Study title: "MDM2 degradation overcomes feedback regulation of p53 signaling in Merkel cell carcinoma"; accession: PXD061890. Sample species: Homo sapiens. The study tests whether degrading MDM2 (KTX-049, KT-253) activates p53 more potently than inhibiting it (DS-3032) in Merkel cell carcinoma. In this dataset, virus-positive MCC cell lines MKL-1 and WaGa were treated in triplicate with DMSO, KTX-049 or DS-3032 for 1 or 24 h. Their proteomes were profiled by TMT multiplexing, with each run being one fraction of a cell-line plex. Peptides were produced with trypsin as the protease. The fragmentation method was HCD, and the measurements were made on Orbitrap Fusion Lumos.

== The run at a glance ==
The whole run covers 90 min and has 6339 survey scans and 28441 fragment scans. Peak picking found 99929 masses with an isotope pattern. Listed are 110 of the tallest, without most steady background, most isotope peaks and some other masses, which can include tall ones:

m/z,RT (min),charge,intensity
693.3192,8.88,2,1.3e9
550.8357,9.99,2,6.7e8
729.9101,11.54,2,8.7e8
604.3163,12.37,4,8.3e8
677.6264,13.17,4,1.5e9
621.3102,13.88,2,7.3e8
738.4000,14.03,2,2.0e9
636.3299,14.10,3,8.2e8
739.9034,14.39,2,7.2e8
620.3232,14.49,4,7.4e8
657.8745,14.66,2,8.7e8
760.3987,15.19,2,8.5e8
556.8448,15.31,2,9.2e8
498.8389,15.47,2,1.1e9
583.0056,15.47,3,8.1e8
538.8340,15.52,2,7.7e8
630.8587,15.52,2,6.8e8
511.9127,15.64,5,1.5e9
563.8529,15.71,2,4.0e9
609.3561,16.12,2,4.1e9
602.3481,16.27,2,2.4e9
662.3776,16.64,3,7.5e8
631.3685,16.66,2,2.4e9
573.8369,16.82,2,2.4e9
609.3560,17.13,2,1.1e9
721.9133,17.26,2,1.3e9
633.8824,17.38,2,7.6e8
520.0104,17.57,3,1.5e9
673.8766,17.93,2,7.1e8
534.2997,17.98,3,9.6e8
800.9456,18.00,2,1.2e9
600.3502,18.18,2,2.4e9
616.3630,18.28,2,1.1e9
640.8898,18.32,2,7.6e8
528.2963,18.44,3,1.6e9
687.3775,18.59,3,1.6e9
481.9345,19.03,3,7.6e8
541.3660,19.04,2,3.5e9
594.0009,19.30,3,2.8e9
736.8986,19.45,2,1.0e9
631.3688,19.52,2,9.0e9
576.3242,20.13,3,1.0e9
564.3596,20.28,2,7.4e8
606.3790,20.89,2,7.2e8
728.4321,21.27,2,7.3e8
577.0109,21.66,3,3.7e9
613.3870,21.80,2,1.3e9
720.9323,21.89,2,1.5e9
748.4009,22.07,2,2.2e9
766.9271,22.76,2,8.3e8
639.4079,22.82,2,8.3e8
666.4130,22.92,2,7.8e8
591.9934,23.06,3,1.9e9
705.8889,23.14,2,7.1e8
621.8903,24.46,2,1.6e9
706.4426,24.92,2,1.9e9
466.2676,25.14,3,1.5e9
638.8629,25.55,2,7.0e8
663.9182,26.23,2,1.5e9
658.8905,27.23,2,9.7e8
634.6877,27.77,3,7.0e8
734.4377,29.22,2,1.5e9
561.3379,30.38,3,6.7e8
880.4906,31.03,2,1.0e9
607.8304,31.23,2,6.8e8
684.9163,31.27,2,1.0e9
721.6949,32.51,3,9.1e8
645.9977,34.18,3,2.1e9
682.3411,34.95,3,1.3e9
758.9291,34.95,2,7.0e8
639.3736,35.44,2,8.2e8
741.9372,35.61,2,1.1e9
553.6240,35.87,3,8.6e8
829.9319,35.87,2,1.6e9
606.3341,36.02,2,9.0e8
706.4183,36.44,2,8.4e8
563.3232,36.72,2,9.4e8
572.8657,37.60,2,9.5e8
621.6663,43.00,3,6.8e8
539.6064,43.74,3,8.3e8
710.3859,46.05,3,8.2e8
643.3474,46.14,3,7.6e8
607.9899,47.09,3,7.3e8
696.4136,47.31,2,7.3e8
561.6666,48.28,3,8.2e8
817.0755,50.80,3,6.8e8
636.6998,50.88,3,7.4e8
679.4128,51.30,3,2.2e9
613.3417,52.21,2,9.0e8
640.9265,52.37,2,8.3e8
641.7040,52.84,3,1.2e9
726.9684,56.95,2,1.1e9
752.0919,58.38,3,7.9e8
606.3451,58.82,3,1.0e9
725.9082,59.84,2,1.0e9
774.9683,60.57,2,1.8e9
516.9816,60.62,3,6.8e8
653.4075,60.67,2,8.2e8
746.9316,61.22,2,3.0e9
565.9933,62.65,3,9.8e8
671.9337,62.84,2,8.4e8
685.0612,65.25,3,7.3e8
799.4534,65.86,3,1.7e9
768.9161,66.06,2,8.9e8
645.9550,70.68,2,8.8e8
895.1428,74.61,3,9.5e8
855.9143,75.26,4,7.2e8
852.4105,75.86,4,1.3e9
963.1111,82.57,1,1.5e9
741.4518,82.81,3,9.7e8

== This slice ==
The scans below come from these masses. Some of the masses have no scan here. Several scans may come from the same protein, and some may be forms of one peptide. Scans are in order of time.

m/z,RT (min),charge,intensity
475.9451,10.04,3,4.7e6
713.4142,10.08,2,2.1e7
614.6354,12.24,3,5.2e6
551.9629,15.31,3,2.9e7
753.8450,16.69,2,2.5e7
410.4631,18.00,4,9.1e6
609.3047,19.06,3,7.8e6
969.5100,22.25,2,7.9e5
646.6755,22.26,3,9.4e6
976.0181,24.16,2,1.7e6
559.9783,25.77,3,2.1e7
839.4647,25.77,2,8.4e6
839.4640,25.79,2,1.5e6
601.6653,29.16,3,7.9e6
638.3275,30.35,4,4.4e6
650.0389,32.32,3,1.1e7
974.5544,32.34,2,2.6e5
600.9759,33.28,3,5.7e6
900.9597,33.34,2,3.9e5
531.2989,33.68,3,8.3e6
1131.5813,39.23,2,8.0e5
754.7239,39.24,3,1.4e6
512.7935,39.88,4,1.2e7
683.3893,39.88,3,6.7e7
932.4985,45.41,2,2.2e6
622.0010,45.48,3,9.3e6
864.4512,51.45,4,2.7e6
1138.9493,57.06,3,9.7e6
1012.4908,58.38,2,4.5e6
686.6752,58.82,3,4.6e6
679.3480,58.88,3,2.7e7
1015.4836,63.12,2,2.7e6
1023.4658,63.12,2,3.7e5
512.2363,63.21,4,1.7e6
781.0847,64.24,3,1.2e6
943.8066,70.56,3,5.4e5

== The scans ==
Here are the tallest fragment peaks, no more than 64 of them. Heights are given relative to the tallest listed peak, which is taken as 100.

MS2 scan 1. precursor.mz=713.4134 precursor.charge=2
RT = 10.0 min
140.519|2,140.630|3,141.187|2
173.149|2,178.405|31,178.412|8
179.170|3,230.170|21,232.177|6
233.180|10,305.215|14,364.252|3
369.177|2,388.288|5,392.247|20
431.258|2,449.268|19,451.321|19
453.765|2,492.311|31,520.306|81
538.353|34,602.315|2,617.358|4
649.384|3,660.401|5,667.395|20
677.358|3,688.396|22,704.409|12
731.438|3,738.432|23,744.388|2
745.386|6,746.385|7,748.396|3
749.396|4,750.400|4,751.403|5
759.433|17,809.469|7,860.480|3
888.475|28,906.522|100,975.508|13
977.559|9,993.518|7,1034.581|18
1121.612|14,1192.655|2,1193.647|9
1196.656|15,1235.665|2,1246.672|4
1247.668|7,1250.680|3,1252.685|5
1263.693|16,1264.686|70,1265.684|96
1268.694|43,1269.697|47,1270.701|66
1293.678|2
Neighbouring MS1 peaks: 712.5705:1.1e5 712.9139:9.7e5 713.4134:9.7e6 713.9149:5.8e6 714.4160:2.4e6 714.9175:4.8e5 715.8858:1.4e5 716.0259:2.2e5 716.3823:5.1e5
Fragment ions:
- y1+, 451.321
- y2+, 538.353
- y3+, 667.395
- y4+, 738.432
- y5+, 809.469
- y6+, 906.522
- y6++, 453.765
- y7+, 977.559
- y8+, 1034.581
- b1+, 392.247
- b2+, 449.268
- b3+, 520.306
- b4+, 617.358
- b5+, 688.396
- b6+, 759.433
- b7+, 888.475
- b8+, 975.508
- y3-H2O+, 649.384
- b2-H2O+, 431.258
- a1+, 364.252
- a3+, 492.311
- a5+, 660.401
- a6+, 731.438
- a7+, 860.480
- prec-H2O++, 704.409
- int PAAE, 369.177
- intact tag, 305.215
Peptide call: [TMTpro]-SGAPAAESK[TMTpro] 99%

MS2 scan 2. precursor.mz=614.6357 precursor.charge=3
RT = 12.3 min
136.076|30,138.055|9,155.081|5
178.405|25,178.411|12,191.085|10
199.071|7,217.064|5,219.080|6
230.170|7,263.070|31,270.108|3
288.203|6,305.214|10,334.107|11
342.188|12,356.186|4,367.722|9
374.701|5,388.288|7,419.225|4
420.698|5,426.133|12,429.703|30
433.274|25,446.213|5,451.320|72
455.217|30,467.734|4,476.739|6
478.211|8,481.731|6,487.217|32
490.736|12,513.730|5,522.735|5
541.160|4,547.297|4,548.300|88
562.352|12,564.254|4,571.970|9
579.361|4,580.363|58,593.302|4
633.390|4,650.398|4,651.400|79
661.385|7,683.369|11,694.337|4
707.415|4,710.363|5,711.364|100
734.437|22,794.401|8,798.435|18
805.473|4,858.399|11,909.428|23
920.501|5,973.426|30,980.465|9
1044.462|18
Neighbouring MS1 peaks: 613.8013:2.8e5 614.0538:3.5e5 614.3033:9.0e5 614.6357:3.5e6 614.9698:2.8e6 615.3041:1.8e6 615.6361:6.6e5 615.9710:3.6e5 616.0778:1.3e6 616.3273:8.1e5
Fragment ions:
- y1+, 451.320
- y2+, 580.363
- y3+, 651.400
- y4+, 798.435
- b1+, 433.274
- b2+, 548.300
- b3+, 711.364
- b4+, 858.399
- b5+, 973.426
- b6+, 1044.462
- y2-H2O+, 562.352
- y3-H2O+, 633.390
- y4-CH4SO+, 734.437
- y5-CH4SO+, 805.473
- y6-CH4SO+, 920.501
- b3-NH3+, 694.337
- b4-CH4SO+, 794.401
- b5-CH4SO+, 909.428
- b6-CH4SO+, 980.465
- a3+, 683.369
- prec-CH4SO+++, 593.302
- int AM[Oxidation]-CO, 191.085
- int AM[Oxidation], 219.080
- int M[Oxidation]D, 263.070
- int M[Oxidation]DA, 334.107
- int DYM[Oxidation], 426.133
- int DYM[Oxidation]D, 541.160
- imm Y, 136.076
- intact tag, 305.214
Peptide call: [TMTpro]-QDYM[Oxidation]DAM[Oxidation]AEK[TMTpro] 99%

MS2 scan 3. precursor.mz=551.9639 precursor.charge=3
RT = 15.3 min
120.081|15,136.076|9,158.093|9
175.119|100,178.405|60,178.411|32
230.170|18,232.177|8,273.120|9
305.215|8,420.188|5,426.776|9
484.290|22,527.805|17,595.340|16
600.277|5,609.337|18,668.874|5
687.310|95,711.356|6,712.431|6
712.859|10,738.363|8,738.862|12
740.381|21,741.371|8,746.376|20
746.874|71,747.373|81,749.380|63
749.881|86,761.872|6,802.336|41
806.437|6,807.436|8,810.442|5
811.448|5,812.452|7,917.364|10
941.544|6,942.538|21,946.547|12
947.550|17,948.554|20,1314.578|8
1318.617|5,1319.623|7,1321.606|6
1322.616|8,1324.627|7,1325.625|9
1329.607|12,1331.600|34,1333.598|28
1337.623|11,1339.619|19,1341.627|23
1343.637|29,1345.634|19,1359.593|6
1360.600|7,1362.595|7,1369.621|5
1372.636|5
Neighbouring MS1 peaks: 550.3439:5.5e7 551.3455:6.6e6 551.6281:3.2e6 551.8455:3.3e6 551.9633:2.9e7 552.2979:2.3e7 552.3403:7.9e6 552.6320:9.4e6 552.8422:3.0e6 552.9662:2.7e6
Fragment ions:
- y1+, 175.119
- y4+, 600.277
- y5+, 687.310
- y6+, 802.336
- y7+, 917.364
- b2++, 426.776
- b3++, 484.290
- b4++, 527.805
- b5++, 609.337
- b7++, 740.381
- y1-NH3+, 158.093
- y2-NH3+, 273.120
- y3-NH3+, 420.188
- imm F, 120.081
- imm Y, 136.076
- intact tag, 305.215
Peptide call: [TMTpro]-K[TMTpro]DDSYFDR 99%

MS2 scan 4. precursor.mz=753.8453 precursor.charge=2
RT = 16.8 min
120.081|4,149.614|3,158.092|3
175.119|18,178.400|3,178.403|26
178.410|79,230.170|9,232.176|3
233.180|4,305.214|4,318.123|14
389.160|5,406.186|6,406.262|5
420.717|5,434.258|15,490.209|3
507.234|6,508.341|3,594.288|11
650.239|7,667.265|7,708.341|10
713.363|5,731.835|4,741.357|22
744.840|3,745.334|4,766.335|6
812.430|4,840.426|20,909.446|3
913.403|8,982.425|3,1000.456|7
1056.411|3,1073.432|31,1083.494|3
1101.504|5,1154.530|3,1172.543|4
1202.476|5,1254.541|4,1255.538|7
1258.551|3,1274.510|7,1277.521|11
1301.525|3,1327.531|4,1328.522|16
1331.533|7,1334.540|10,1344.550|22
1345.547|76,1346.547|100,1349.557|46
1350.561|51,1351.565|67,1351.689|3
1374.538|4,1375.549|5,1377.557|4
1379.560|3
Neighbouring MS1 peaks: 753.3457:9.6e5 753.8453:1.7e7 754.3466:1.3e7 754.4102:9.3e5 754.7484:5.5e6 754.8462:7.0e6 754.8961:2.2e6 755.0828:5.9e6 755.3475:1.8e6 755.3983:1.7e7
Fragment ions:
- y1+, 175.119
- y3+, 406.186
- y4+, 507.234
- y5+, 667.265
- y6+, 766.335
- y7+, 913.403
- y8+, 1073.432
- b1+, 434.258
- b2+, 594.288
- b3+, 741.357
- b4+, 840.426
- b5+, 1000.456
- b6+, 1101.504
- b7+, 1172.543
- y1-NH3+, 158.092
- y2-NH3+, 318.123
- y3-NH3+, 389.160
- y4-NH3+, 490.209
- y5-NH3+, 650.239
- y8-NH3+, 1056.411
- b6-H2O+, 1083.494
- b7-H2O+, 1154.530
- a1+, 406.262
- a3+, 713.363
- a4+, 812.430
- prec-H2O++, 744.840
- prec-NH3++, 745.334
- imm F, 120.081
- intact tag, 305.214
Peptide call: [TMTpro]-EC[Carbamidomethyl]FVC[Carbamidomethyl]TAC[Carbamidomethyl]R 99%

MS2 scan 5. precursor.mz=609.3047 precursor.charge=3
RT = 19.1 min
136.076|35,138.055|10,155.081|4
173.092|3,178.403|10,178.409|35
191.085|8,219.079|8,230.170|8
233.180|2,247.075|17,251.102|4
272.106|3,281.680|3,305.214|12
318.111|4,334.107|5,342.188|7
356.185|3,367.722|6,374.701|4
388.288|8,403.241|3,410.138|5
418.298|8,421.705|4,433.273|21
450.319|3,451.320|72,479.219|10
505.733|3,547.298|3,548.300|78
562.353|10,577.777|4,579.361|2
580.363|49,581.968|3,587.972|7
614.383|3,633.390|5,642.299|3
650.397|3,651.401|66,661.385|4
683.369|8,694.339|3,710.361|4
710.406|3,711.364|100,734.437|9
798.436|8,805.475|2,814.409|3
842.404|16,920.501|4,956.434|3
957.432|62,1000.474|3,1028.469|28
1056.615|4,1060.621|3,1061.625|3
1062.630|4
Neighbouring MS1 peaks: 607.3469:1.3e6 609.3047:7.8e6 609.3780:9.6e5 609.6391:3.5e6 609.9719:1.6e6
Relative to scan 2, this peptide measures about 15.99 Da lighter. Recurring here: that scan's b1+, b2+, b3+, y1+, y2+, y3+ and y4+. Shifted by that mass: scan 2's b4+ to 842.404, b5+ to 957.432, b6+ to 1028.469.
Fragment ions:
- y1+, 451.320
- y2+, 580.363
- y3+, 651.401
- y4+, 798.436
- b1+, 433.273
- b2+, 548.300
- b3+, 711.364
- b4+, 842.404
- b5+, 957.432
- b6+, 1028.469
- y2-H2O+, 562.353
- y2-H2O++, 281.680
- y3-H2O+, 633.390
- y4-CH4SO+, 734.437
- y5-CH4SO+, 805.475
- y6-CH4SO+, 920.501
- b3-NH3+, 694.339
- a3+, 683.369
- a4+, 814.409
- a6+, 1000.474
- prec-CH4SO+++, 587.972
- int AM[Oxidation]-CO, 191.085
- int AM[Oxidation], 219.079
- int MD, 247.075
- int MDA, 318.111
- int DAM[Oxidation], 334.107
- int DYM, 410.138
- imm Y, 136.076
- intact tag, 305.214
Peptide call: [TMTpro]-QDYMDAM[Oxidation]AEK[TMTpro] 99%

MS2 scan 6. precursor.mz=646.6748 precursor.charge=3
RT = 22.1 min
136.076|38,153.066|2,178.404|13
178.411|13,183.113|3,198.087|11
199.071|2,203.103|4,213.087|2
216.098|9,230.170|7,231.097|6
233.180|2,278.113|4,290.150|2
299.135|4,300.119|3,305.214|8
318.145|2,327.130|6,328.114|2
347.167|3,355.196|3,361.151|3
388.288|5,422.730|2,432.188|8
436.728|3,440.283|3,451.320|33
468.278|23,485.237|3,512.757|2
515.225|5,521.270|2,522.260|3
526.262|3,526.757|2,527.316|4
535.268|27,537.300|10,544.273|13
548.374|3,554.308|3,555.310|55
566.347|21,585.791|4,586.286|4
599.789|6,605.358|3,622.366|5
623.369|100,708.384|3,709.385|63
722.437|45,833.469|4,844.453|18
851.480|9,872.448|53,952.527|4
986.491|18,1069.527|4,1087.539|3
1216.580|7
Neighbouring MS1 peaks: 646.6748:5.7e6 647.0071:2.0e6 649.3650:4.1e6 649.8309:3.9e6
Fragment ions:
- y1+, 451.320
- y2+, 566.347
- y3+, 623.369
- y4+, 722.437
- y5+, 851.480
- y6+, 952.527
- b1+, 468.278
- b2+, 555.310
- b4+, 709.385
- b5+, 872.448
- b6+, 986.491
- b7+, 1087.539
- b8+, 1216.580
- y3-H2O+, 605.358
- y5-H2O+, 833.469
- b2-H2O+, 537.300
- b7-H2O+, 1069.527
- a1+, 440.283
- a2+, 527.316
- a5+, 844.453
- int NT-H2O, 198.087
- int TE-CO, 203.103
- int TE-H2O, 213.087
- int NT, 216.098
- int TE, 231.097
- int YN, 278.113
- int PGY, 318.145
- int PGYN, 432.188
- imm Y, 136.076
- intact tag, 305.214
Peptide call: [TMTpro]-YSPGYNTEVGDK[TMTpro] 99%

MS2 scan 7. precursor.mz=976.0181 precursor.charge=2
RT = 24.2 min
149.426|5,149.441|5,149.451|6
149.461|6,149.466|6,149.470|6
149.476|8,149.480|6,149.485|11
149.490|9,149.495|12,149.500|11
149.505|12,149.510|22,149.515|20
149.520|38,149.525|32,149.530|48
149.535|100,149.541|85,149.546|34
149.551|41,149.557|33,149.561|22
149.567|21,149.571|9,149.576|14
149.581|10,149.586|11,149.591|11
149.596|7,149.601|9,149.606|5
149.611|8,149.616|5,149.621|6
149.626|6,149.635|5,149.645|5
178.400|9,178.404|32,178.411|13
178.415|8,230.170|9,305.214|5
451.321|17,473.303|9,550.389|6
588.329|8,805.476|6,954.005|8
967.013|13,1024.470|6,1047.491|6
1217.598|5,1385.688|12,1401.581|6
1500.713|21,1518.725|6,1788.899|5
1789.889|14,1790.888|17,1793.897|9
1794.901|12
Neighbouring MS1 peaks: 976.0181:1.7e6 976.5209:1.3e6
Fragment ions:
- y1+, 451.321
- y7+, 1047.491
- y9+, 1217.598
- b5+, 805.476
- b11+, 1385.688
- b12+, 1500.713
- prec-H2O++, 967.013
- intact tag, 305.214
Peptide call: [TMTpro]-TNTLAVTGGEDDK[TMTpro] and a sodium ion in place of a proton (+21.982 Da), position not fixed by the fragments 40% or something else 60%

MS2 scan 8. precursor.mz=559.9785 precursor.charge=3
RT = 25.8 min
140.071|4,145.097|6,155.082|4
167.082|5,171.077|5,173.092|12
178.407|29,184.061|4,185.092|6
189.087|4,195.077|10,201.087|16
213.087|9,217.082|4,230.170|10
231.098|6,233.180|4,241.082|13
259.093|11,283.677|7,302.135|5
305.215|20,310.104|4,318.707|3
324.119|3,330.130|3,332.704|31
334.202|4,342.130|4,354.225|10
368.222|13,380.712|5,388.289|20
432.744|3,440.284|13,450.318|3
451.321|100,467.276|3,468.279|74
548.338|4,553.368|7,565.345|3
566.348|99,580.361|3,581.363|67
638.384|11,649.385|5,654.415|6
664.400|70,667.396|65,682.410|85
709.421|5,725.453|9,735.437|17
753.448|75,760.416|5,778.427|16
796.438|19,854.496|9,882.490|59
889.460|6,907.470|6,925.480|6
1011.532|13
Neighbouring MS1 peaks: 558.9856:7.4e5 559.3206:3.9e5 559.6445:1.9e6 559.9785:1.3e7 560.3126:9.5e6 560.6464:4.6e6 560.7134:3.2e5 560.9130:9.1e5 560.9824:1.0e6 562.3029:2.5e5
Fragment ions:
- y1+, 451.321
- y2+, 566.348
- y2++, 283.677
- y3+, 667.396
- y3++, 334.202
- y4+, 796.438
- y5+, 925.480
- b1+, 468.279
- b2+, 581.363
- b3+, 682.410
- b4+, 753.448
- b5+, 882.490
- b6+, 1011.532
- y2-H2O+, 548.338
- y3-H2O+, 649.385
- y4-H2O+, 778.427
- y5-H2O+, 907.470
- b3-H2O+, 664.400
- b4-H2O+, 735.437
- a1+, 440.284
- a2+, 553.368
- a3+, 654.415
- a4+, 725.453
- a5+, 854.496
- int TA-CO, 145.097
- int TA-H2O, 155.082
- int TA, 173.092
- int TD-CO, 189.087
- int AE, 201.087
- int ET-H2O, 213.087
- int TD, 217.082
- int ET, 231.098
- int EE-H2O, 241.082
- int EE, 259.093
- int TAE, 302.135
- int AEE, 330.130
- intact tag, 305.215
Peptide call: [TMTpro]-YLTAEETDK[TMTpro] 99%

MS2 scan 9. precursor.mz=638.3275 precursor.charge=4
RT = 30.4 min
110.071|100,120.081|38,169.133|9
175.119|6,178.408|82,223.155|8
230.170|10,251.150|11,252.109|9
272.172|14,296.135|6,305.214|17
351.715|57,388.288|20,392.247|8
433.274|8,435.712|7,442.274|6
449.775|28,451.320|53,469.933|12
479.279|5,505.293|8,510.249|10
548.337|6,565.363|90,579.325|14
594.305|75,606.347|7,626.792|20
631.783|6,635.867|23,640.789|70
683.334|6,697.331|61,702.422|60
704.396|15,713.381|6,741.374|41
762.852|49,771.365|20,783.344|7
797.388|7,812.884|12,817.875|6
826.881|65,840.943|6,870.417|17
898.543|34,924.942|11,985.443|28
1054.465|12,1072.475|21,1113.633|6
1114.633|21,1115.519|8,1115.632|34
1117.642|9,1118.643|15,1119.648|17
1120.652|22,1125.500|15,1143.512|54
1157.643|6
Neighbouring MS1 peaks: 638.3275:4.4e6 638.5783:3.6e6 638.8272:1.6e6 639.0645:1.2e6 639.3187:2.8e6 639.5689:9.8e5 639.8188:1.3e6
Fragment ions:
- y1+, 451.320
- y2+, 565.363
- y3+, 702.422
- y3++, 351.715
- y5+, 898.543
- y5++, 449.775
- y7+, 1157.643
- y7++, 579.325
- y8++, 635.867
- y9++, 704.396
- y9+++, 469.933
- y12++, 840.943
- b1+, 392.247
- b2+, 479.279
- b3+, 594.305
- b4+, 741.374
- b5+, 870.417
- b6+, 985.443
- b7+, 1072.475
- b8+, 1143.512
- b9++, 640.789
- b10++, 697.331
- b11++, 762.852
- b12++, 826.881
- b14++, 924.942
- y2-NH3+, 548.337
- y6-NH3++, 505.293
- b7-H2O+, 1054.465
- b8-H2O+, 1125.500
- b9-H2O++, 631.783
- b12-H2O++, 817.875
- a4+, 713.381
- a8+, 1115.519
- int HL-CO, 223.155
- int HL, 251.150
- int HN, 252.109
- int SAH, 296.135
- int HLMQ, 510.249
- imm H, 110.071
- imm F, 120.081
- intact tag, 305.214
Peptide call: [TMTpro]-SSDFEDSAHLMQPVHNK[TMTpro] 99%

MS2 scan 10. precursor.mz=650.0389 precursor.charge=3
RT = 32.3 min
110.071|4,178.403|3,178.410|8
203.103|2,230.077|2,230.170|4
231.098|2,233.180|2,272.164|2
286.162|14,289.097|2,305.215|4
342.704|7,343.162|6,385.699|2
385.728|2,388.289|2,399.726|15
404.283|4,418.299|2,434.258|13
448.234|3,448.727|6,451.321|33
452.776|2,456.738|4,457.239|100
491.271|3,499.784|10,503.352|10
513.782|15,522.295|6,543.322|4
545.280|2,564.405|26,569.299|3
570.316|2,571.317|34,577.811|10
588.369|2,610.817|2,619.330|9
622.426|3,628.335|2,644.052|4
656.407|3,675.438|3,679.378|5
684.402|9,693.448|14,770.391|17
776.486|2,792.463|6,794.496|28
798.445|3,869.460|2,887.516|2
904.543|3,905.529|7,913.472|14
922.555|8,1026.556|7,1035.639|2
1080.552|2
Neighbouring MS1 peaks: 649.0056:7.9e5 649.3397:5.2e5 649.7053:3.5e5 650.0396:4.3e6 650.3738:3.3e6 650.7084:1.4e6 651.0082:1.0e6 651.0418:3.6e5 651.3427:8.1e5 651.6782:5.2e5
Fragment ions:
- y1+, 451.321
- y2+, 564.405
- y3+, 693.448
- y4+, 794.496
- y5+, 922.555
- y6+, 1035.639
- b1+, 434.258
- b2+, 571.317
- b2++, 286.162
- b3+, 684.402
- b3++, 342.704
- b4+, 798.445
- b4++, 399.726
- b5+, 913.472
- b5++, 457.239
- b6+, 1026.556
- b6++, 513.782
- b7++, 577.811
- b8++, 628.335
- y3-H2O+, 675.438
- y4-H2O+, 776.486
- y5-H2O+, 904.543
- y5-NH3+, 905.529
- y5-H2O++, 452.776
- b5-H2O++, 448.234
- b5-NH3++, 448.727
- b7-NH3++, 569.299
- b8-H2O++, 619.330
- a2+, 543.322
- a3+, 656.407
- int TE-CO, 203.103
- int ND, 230.077
- int TE, 231.098
- int IND, 343.162
- imm H, 110.071
- intact tag, 305.215
Peptide call: [TMTpro]-EHINDLQTELK[TMTpro] 99%

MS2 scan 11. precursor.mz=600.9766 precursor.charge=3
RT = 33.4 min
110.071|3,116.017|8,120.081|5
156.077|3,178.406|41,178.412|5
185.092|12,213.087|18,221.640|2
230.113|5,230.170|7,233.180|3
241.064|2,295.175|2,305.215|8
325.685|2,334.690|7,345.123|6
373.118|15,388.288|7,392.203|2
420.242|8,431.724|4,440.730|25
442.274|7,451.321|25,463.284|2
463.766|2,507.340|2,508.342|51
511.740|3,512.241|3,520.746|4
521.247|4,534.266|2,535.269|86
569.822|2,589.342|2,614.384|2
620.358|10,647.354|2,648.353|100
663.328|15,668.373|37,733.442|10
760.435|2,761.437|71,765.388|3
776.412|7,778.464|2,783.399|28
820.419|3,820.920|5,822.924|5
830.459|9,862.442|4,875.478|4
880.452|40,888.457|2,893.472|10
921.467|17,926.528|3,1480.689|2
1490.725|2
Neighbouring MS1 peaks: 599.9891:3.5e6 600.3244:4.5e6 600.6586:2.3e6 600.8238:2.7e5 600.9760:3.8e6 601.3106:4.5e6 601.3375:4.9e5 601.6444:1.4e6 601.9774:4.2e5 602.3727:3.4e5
Fragment ions:
- y1+, 451.321
- y2+, 508.342
- y3+, 668.373
- y3++, 334.690
- y4+, 783.399
- y4++, 392.203
- y5+, 880.452
- y5++, 440.730
- y6++, 520.746
- b1+, 420.242
- b2+, 535.269
- b3+, 648.353
- b4+, 761.437
- b5+, 921.467
- y4-H2O+, 765.388
- y5-H2O+, 862.442
- y5-H2O++, 431.724
- y6-H2O++, 511.740
- a3+, 620.358
- a4+, 733.442
- a5+, 893.472
- int PD-CO, 185.092
- int PD, 213.087
- int C[Carbamidomethyl]PD, 373.118
- intact tag, 305.215
- y6-H2O++ 13C, 512.241
- y6++ 13C, 521.247
Peptide call: [TMTpro]-DDILC[Carbamidomethyl]PDC[Carbamidomethyl]GK[TMTpro] 99%

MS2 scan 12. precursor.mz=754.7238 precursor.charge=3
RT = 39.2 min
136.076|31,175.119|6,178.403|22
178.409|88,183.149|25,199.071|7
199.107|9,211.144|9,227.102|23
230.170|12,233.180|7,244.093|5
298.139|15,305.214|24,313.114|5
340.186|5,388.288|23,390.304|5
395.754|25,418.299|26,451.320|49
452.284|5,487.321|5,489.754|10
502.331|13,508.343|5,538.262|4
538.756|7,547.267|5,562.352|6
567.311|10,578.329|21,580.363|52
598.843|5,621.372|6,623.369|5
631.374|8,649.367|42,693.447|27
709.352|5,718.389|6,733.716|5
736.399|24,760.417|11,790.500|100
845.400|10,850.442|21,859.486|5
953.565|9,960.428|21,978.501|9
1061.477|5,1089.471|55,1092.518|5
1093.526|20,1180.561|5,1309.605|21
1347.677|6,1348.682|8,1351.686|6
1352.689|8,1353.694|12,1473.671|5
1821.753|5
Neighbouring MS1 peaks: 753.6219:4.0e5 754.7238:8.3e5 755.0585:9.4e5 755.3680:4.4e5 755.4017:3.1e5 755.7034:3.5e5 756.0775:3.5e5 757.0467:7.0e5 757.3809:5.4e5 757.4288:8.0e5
Fragment ions:
- y1+, 451.320
- y2+, 580.363
- y3+, 693.447
- y4+, 790.500
- y4++, 395.754
- y5+, 953.565
- b1+, 418.299
- b2+, 578.329
- b3+, 649.367
- b4+, 736.399
- b5+, 850.442
- b6+, 978.501
- b7+, 1093.526
- b8+, 1180.561
- b9+, 1309.605
- y2-H2O+, 562.352
- b4-H2O+, 718.389
- a1+, 390.304
- a3+, 621.372
- int PL-CO, 183.149
- int PL, 211.144
- int QD, 244.093
- int PLE, 340.186
- imm Y, 136.076
- intact tag, 305.214
Peptide call: [TMTpro]-LC[Carbamidomethyl]ASNQDSEYPLEK[TMTpro] 99%

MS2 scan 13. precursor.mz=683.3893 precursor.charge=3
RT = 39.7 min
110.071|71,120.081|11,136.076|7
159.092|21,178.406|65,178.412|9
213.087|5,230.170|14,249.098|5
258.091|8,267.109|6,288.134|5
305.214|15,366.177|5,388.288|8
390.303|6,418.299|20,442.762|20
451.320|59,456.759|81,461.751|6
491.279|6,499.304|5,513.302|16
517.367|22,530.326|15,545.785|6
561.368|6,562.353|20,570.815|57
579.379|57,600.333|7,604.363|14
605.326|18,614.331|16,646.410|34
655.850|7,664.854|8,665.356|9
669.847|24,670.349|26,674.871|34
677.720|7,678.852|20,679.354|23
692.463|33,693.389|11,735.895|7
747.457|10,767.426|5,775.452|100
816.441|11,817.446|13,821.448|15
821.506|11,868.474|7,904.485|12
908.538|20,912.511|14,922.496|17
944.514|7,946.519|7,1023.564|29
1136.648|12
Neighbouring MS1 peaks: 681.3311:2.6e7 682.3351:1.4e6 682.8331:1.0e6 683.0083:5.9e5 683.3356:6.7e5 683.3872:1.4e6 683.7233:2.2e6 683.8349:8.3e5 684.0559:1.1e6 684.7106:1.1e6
Fragment ions:
- y1+, 451.320
- y2+, 579.379
- y3+, 692.463
- y4+, 821.506
- y5+, 908.538
- y6+, 1023.564
- y7+, 1136.648
- b1+, 418.299
- b2+, 517.367
- b3+, 646.410
- b4+, 775.452
- b5+, 912.511
- b5++, 456.759
- b6++, 513.302
- b7++, 570.815
- b8++, 614.331
- b9++, 678.852
- y2-H2O+, 561.368
- y2-NH3+, 562.353
- b8-H2O++, 605.326
- b9-H2O++, 669.847
- a1+, 390.303
- a4+, 747.457
- prec-NH3+++, 677.720
- int EH-H2O, 249.098
- int EH, 267.109
- int HLD, 366.177
- imm H, 110.071
- intact tag, 305.214
- b9-H2O++ 13C, 670.349
- b9++ 13C, 679.354
Peptide call: [TMTpro]-LVEEHLDSEIQK[TMTpro] 99%

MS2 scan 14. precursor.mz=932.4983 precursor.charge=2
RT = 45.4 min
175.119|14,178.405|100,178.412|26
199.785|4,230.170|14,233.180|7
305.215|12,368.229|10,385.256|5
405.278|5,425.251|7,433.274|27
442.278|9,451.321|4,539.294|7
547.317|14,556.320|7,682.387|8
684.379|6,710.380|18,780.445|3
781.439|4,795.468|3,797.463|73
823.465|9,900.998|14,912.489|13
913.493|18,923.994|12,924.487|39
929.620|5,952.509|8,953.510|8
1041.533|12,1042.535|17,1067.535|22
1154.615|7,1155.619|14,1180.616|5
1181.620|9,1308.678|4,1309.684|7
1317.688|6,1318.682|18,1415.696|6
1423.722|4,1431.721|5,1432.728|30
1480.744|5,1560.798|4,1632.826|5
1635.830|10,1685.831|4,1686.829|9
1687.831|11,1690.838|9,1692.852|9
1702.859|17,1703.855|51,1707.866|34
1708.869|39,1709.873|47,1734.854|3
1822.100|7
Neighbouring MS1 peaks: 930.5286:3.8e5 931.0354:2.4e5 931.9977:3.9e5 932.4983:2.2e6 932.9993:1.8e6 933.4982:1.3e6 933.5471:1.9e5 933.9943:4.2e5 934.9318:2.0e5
Fragment ions:
- y1+, 175.119
- y3+, 385.256
- y4+, 442.278
- y5+, 556.320
- y6+, 684.379
- y7+, 797.463
- y8+, 912.489
- y9+, 1041.533
- y10+, 1154.615
- y11+, 1317.688
- y12+, 1431.721
- b1+, 433.274
- b2+, 547.317
- b3+, 710.380
- b4+, 823.465
- b5+, 952.509
- b6+, 1067.535
- b7+, 1180.616
- b8+, 1308.678
- y3-NH3+, 368.229
- y4-NH3+, 425.251
- y5-NH3+, 539.294
- a1+, 405.278
- a3+, 682.387
- a4+, 795.468
- prec-NH3++, 923.994
- intact tag, 305.215
- b5+ 13C, 953.510
Peptide call: [TMTpro]-QNYIEDLQNGPIR 99%

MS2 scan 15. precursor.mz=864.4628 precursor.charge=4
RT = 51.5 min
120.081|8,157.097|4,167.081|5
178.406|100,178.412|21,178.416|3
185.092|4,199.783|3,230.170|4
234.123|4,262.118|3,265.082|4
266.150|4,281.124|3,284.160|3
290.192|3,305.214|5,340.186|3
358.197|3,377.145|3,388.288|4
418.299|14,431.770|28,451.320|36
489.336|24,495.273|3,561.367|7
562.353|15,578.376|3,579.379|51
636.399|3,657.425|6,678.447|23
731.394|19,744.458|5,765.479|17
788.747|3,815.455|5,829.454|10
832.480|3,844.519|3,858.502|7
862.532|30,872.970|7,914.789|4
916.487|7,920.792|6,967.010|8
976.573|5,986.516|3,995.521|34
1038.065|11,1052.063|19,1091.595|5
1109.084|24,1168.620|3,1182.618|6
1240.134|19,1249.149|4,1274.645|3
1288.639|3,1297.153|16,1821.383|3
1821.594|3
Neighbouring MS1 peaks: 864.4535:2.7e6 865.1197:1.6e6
Fragment ions:
- y1+, 451.320
- y2+, 579.379
- y2++, 290.192
- y3+, 678.447
- y4+, 765.479
- y5+, 862.532
- y5++, 431.770
- y6+, 976.573
- y7+, 1091.595
- b1+, 418.299
- b2+, 489.336
- b4+, 657.425
- b5+, 744.458
- b6+, 858.502
- b11++, 731.394
- b13++, 829.454
- b14++, 872.970
- b15++, 916.487
- b16++, 967.010
- b17++, 995.521
- b18++, 1052.063
- b19++, 1109.084
- b20++, 1182.618
- b21++, 1240.134
- b22++, 1297.153
- y2-H2O+, 561.367
- y2-NH3+, 562.353
- y5-H2O+, 844.519
- b17-H2O++, 986.516
- int PS-CO, 157.097
- int PS-H2O, 167.081
- int PS, 185.092
- int NF-CO, 234.123
- int NF, 262.118
- int PVS-H2O, 266.150
- int PVS, 284.160
- int NFD, 377.145
- imm F, 120.081
- intact tag, 305.214
Peptide call: [TMTpro]-LAPASNMTSQRPVSSTGINFDNPSVQK[TMTpro] 99%

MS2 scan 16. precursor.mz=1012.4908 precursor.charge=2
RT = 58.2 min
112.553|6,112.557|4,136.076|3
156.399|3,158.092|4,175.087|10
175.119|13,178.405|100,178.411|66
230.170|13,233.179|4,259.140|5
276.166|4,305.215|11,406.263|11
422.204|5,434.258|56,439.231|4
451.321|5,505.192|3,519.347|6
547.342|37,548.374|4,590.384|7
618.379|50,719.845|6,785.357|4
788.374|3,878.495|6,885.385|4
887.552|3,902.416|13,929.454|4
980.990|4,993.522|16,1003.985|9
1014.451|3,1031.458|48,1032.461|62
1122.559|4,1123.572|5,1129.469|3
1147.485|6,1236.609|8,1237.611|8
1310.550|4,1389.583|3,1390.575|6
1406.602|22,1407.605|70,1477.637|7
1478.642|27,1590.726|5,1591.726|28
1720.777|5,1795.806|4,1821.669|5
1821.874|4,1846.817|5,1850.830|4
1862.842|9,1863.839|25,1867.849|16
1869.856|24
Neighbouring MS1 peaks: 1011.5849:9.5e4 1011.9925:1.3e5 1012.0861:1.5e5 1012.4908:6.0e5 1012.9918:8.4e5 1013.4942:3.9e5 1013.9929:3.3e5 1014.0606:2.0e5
Fragment ions:
- y1+, 175.119
- y2+, 276.166
- y3+, 439.231
- y5+, 788.374
- y6+, 902.416
- y7+, 1031.458
- y10+, 1406.602
- y11+, 1477.637
- y12+, 1590.726
- b1+, 434.258
- b2+, 547.342
- b3+, 618.379
- b5+, 878.495
- b6+, 993.522
- b7+, 1122.559
- b8+, 1236.609
- y1-NH3+, 158.092
- y2-NH3+, 259.140
- y3-NH3+, 422.204
- y6-NH3+, 885.385
- y8-NH3+, 1129.469
- y10-NH3+, 1389.583
- a1+, 406.263
- a2+, 519.347
- a3+, 590.384
- prec-NH3++, 1003.985
- int PYDE, 505.192
- imm Y, 136.076
- intact tag, 305.215
- b8+ 13C, 1237.611
Peptide call: [TMTpro]-ELAPYDENW[Oxidation]FYTR 75% or something else 25%

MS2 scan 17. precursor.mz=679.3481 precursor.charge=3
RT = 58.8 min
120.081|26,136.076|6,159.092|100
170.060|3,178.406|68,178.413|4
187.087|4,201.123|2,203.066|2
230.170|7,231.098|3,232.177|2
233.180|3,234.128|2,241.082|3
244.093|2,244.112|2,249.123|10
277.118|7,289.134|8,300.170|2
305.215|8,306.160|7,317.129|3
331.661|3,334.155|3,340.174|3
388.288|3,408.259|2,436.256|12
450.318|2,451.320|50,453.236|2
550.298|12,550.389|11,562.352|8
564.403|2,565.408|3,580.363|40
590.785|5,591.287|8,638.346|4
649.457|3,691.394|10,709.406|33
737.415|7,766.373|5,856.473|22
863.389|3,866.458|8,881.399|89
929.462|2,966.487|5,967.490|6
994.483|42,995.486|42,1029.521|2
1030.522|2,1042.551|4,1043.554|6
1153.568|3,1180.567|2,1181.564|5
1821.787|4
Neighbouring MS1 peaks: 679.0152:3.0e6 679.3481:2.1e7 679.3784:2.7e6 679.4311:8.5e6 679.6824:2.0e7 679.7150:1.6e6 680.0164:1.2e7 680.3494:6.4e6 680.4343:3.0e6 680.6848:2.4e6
Fragment ions:
- y1+, 451.320
- y2+, 580.363
- y3+, 709.406
- y4+, 856.473
- y5+, 1042.551
- y8+++, 453.236
- b1+, 436.256
- b2+, 550.298
- b4+, 766.373
- b5+, 881.399
- b6+, 994.483
- b7+, 1180.567
- y2-H2O+, 562.352
- y3-H2O+, 691.394
- b5-H2O+, 863.389
- a1+, 408.259
- a6+, 966.487
- int SD, 203.066
- int NE, 244.093
- int FE-CO, 249.123
- int FE, 277.118
- int IW, 300.170
- int WF-CO, 306.160
- int WF, 334.155
- imm F, 120.081
- imm W, 159.092
- intact tag, 305.215
- a6+ 13C, 967.490
- b6+ 13C, 995.486
Peptide call: [TMTpro]-MNESDIWFEEK[TMTpro] 99%

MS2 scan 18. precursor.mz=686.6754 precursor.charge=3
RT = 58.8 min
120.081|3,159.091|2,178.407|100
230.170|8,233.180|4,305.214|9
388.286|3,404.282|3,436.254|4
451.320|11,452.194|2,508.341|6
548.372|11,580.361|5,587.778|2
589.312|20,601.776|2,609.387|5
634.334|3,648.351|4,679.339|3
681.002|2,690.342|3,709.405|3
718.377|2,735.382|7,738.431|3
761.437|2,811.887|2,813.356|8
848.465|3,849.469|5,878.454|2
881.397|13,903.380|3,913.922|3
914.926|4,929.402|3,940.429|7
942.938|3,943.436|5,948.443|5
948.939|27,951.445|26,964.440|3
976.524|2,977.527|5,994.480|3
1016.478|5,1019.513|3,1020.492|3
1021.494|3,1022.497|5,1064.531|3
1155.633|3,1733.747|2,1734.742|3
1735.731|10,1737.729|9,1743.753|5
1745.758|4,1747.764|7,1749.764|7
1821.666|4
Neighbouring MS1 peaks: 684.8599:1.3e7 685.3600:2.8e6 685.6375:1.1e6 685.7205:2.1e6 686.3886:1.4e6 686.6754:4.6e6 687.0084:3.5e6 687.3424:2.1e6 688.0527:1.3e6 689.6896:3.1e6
Fragment ions: -
Peptide call: no peptide assigned

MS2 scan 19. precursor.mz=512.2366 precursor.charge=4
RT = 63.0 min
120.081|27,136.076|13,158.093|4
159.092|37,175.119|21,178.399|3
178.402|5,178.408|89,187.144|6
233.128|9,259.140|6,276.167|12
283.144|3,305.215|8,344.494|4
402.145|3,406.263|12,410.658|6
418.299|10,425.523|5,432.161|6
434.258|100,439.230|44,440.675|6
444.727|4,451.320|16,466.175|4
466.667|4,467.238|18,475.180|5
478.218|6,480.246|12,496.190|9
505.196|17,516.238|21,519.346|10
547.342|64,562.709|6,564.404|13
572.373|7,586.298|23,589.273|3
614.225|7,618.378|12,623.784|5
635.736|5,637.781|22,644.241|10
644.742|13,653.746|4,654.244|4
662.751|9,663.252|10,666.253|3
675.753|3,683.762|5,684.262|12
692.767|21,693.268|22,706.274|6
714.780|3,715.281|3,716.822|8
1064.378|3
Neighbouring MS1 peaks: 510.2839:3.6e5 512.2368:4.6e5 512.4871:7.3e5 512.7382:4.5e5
Fragment ions:
- y1+, 175.119
- y2+, 276.167
- y3+, 439.230
- y4+, 586.298
- y9++, 666.253
- y10++, 714.780
- b1+, 434.258
- b2+, 547.342
- b3+, 618.378
- y1-NH3+, 158.093
- y2-NH3+, 259.140
- y10-NH3++, 706.274
- a1+, 406.263
- a2+, 519.346
- imm F, 120.081
- imm Y, 136.076
- imm W, 159.092
- intact tag, 305.215
- y10++ 13C, 715.281
Peptide call: [TMTpro]-ELAPYDENWFYTR, carrying a calcium ion in place of two protons (+37.947 Da) at an undetermined site 90%

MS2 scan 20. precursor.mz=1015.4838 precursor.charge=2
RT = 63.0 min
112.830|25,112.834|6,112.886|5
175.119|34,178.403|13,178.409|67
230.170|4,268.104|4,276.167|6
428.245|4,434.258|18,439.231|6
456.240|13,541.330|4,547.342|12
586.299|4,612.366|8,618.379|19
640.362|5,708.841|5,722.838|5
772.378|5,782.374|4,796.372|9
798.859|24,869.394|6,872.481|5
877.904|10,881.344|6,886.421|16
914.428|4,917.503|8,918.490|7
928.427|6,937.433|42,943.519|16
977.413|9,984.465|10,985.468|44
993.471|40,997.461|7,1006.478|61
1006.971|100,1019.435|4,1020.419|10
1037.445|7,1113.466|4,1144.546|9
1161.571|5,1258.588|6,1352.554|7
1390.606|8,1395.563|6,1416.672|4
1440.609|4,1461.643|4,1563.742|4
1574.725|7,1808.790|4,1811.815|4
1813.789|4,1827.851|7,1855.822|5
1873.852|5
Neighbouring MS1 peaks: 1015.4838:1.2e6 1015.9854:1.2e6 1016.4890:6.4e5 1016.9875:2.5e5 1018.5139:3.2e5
Relative to scan 19, the neutral mass is about 15.96 Da lighter. Recurring here: that scan's y1+, y2+, y3+ and y4+.
Fragment ions:
- y1+, 175.119
- y2+, 276.167
- y3+, 439.231
- y4+, 586.299
- y5+, 772.378
- y6+, 886.421
- y10+, 1390.606
- y11+, 1461.643
- y12+, 1574.725
- b1+, 456.240
- b3+, 640.362
- b7+, 1144.546
- b8+, 1258.588
- y6-NH3+, 869.394
- y7-H2O+, 997.461
- y8-NH3+, 1113.466
- a1+, 428.245
- a2+, 541.330
- a3+, 612.366
- prec-H2O++, 1006.478
- prec-NH3++, 1006.971
Peptide call: [TMTpro]-ELAPYDENWFYTR, carrying a sodium ion in place of a proton (+21.982 Da) at an undetermined site 90%

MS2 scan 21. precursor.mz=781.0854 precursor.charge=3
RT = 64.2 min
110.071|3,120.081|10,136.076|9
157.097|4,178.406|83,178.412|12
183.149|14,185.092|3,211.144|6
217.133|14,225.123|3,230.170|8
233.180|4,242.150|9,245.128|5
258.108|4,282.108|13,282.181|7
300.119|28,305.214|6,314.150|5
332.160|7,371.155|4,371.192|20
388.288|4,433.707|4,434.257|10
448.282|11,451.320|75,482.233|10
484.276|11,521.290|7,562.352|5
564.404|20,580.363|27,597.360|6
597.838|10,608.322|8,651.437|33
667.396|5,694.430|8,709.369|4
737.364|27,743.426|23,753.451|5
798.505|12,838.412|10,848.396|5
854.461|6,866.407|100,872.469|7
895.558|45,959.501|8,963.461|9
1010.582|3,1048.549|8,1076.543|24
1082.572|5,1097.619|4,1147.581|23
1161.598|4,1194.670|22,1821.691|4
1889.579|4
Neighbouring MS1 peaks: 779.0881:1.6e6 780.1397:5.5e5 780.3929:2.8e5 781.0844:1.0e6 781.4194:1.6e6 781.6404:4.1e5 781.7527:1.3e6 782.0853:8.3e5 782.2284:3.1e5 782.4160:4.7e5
Fragment ions:
- y1+, 451.320
- y2+, 564.404
- y3+, 651.437
- y4+, 798.505
- y5+, 895.558
- y5++, 448.282
- y6+, 1010.582
- y7+, 1097.619
- y8+, 1194.670
- y8++, 597.838
- b1+, 434.257
- b2+, 521.290
- b3+, 608.322
- b4+, 737.364
- b5+, 866.407
- b6+, 963.461
- b7+, 1076.543
- b8+, 1147.581
- b5-H2O+, 848.396
- a4+, 709.369
- a5+, 838.412
- a7+, 1048.549
- int PS-CO, 157.097
- int PL-CO, 183.149
- int PS, 185.092
- int PL, 211.144
- int PF-CO, 217.133
- int PF, 245.128
- int PSD-H2O, 282.108
- int PLA, 282.181
- int PSD, 300.119
- int PFS-H2O, 314.150
- int PFS, 332.160
- int APSD, 371.155
- imm F, 120.081
- intact tag, 305.214
Peptide call: [TMTpro]-ESSEEPLAPSDPFSLK[TMTpro] 99%

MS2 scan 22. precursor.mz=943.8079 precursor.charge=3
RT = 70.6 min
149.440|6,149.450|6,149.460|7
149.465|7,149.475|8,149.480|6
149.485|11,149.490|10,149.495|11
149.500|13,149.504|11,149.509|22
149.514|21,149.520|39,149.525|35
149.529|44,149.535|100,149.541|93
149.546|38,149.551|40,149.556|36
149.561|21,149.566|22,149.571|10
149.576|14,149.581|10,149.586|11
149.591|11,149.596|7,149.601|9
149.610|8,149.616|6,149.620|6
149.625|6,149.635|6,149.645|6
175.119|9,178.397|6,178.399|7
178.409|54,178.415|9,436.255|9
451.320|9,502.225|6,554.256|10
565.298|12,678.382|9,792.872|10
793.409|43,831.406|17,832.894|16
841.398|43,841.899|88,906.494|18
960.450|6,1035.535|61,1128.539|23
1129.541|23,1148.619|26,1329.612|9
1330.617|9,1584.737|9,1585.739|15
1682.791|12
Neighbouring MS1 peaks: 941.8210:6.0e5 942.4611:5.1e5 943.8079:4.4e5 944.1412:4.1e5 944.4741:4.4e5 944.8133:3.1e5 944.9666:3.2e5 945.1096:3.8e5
Fragment ions:
- y1+, 175.119
- y11+, 831.406
- y12+, 960.450
- y14+, 1128.539
- y17+, 1329.612
- y20+, 1584.737
- y20++, 792.872
- y21++, 841.398
- b1+, 436.255
- b2+, 565.298
- b3+, 678.382
- b4+, 793.409
- b5+, 906.494
- b6+, 1035.535
- b7+, 1148.619
- y14+ 13C, 1129.541
- y17+ 13C, 1330.617
- y20+ 13C, 1585.739
Peptide call: [TMTpro]-MELDLELPPGTGGSPAEGGGSGGGGGLR 90%

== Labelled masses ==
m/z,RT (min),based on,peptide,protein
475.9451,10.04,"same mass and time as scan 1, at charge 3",[TMTpro]-SGAPAAESK[TMTpro],PHPT1
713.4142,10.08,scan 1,[TMTpro]-SGAPAAESK[TMTpro],PHPT1
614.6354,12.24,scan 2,[TMTpro]-QDYM[Oxidation]DAM[Oxidation]AEK[TMTpro],PRKRIP1
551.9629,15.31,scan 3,[TMTpro]-K[TMTpro]DDSYFDR,NCOA5
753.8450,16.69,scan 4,[TMTpro]-EC[Carbamidomethyl]FVC[Carbamidomethyl]TAC[Carbamidomethyl]R,FHL2
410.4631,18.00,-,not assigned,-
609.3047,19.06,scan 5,[TMTpro]-QDYMDAM[Oxidation]AEK[TMTpro],PRKRIP1
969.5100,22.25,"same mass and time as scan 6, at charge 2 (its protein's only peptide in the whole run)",[TMTpro]-YSPGYNTEVGDK[TMTpro],NDUFA10 (rests on one peptide)
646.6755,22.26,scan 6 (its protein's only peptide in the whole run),[TMTpro]-YSPGYNTEVGDK[TMTpro],NDUFA10 (rests on one peptide)
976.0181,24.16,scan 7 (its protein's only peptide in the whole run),[TMTpro]-TNTLAVTGGEDDK[TMTpro] with a sodium ion in place of a proton (+21.982 Da) (unlocalised) (only a guess),"AAMP, if the peptide is right (rests on one peptide)"
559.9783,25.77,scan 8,[TMTpro]-YLTAEETDK[TMTpro],NCOA5
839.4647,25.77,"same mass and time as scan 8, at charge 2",[TMTpro]-YLTAEETDK[TMTpro],NCOA5
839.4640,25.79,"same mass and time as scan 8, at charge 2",[TMTpro]-YLTAEETDK[TMTpro],NCOA5
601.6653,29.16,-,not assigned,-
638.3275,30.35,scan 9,[TMTpro]-SSDFEDSAHLMQPVHNK[TMTpro],DUSP11
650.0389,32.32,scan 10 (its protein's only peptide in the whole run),[TMTpro]-EHINDLQTELK[TMTpro],LMTK2 (rests on one peptide)
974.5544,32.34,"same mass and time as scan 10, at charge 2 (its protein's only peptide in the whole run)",[TMTpro]-EHINDLQTELK[TMTpro],LMTK2 (rests on one peptide)
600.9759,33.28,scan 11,[TMTpro]-DDILC[Carbamidomethyl]PDC[Carbamidomethyl]GK[TMTpro],FHL2
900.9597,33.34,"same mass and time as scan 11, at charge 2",[TMTpro]-DDILC[Carbamidomethyl]PDC[Carbamidomethyl]GK[TMTpro],FHL2
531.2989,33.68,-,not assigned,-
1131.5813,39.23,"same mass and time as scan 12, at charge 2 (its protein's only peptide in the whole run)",[TMTpro]-LC[Carbamidomethyl]ASNQDSEYPLEK[TMTpro],ENOX2 (rests on one peptide)
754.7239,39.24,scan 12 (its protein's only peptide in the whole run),[TMTpro]-LC[Carbamidomethyl]ASNQDSEYPLEK[TMTpro],ENOX2 (rests on one peptide)
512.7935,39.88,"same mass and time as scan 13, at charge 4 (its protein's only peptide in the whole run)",[TMTpro]-LVEEHLDSEIQK[TMTpro],TXNDC9 (rests on one peptide)
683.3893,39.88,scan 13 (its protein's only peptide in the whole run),[TMTpro]-LVEEHLDSEIQK[TMTpro],TXNDC9 (rests on one peptide)
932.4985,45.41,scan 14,[TMTpro]-QNYIEDLQNGPIR,DUSP11
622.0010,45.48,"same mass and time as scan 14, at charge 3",[TMTpro]-QNYIEDLQNGPIR,DUSP11
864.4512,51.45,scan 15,[TMTpro]-LAPASNMTSQRPVSSTGINFDNPSVQK[TMTpro],NCOA5
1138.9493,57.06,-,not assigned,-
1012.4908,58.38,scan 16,[TMTpro]-ELAPYDENW[Oxidation]FYTR (uncertain),"RPS19, if the peptide is right"
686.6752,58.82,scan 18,not assigned,-
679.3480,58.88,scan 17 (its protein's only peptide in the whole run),[TMTpro]-MNESDIWFEEK[TMTpro],SNX1 (rests on one peptide)
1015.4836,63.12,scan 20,"[TMTpro]-ELAPYDENWFYTR, carrying a sodium ion in place of a proton (+21.982 Da) at an undetermined site",RPS19
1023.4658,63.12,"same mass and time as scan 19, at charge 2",[TMTpro]-ELAPYDENWFYTR + a calcium ion in place of two protons (+37.947 Da) (site open),RPS19
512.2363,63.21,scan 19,[TMTpro]-ELAPYDENWFYTR + a calcium ion in place of two protons (+37.947 Da) (site open),RPS19
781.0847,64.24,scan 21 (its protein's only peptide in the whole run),[TMTpro]-ESSEEPLAPSDPFSLK[TMTpro],ANKRD27 (rests on one peptide)
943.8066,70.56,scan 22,[TMTpro]-MELDLELPPGTGGSPAEGGGSGGGGGLR,PABIR1

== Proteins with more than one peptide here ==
- Scans 3, 8 and 15: 3 peptides of Nuclear receptor coactivator 5 (NCOA5, Q9HCD5). These scans cover residues 140-147, 354-362 and 516-542 of its 579 residues.
- Scans 4 and 11: 2 peptides of Four and a half LIM domains protein 2 (FHL2, Q14192). These scans cover residues 184-192 and 268-277 of its 279 residues.
- Scans 9 and 14: 2 peptides of RNA/RNP complex-1-interacting phosphatase (DUSP11, O75319). These scans cover residues 193-205 and 215-231 of its 330 residues.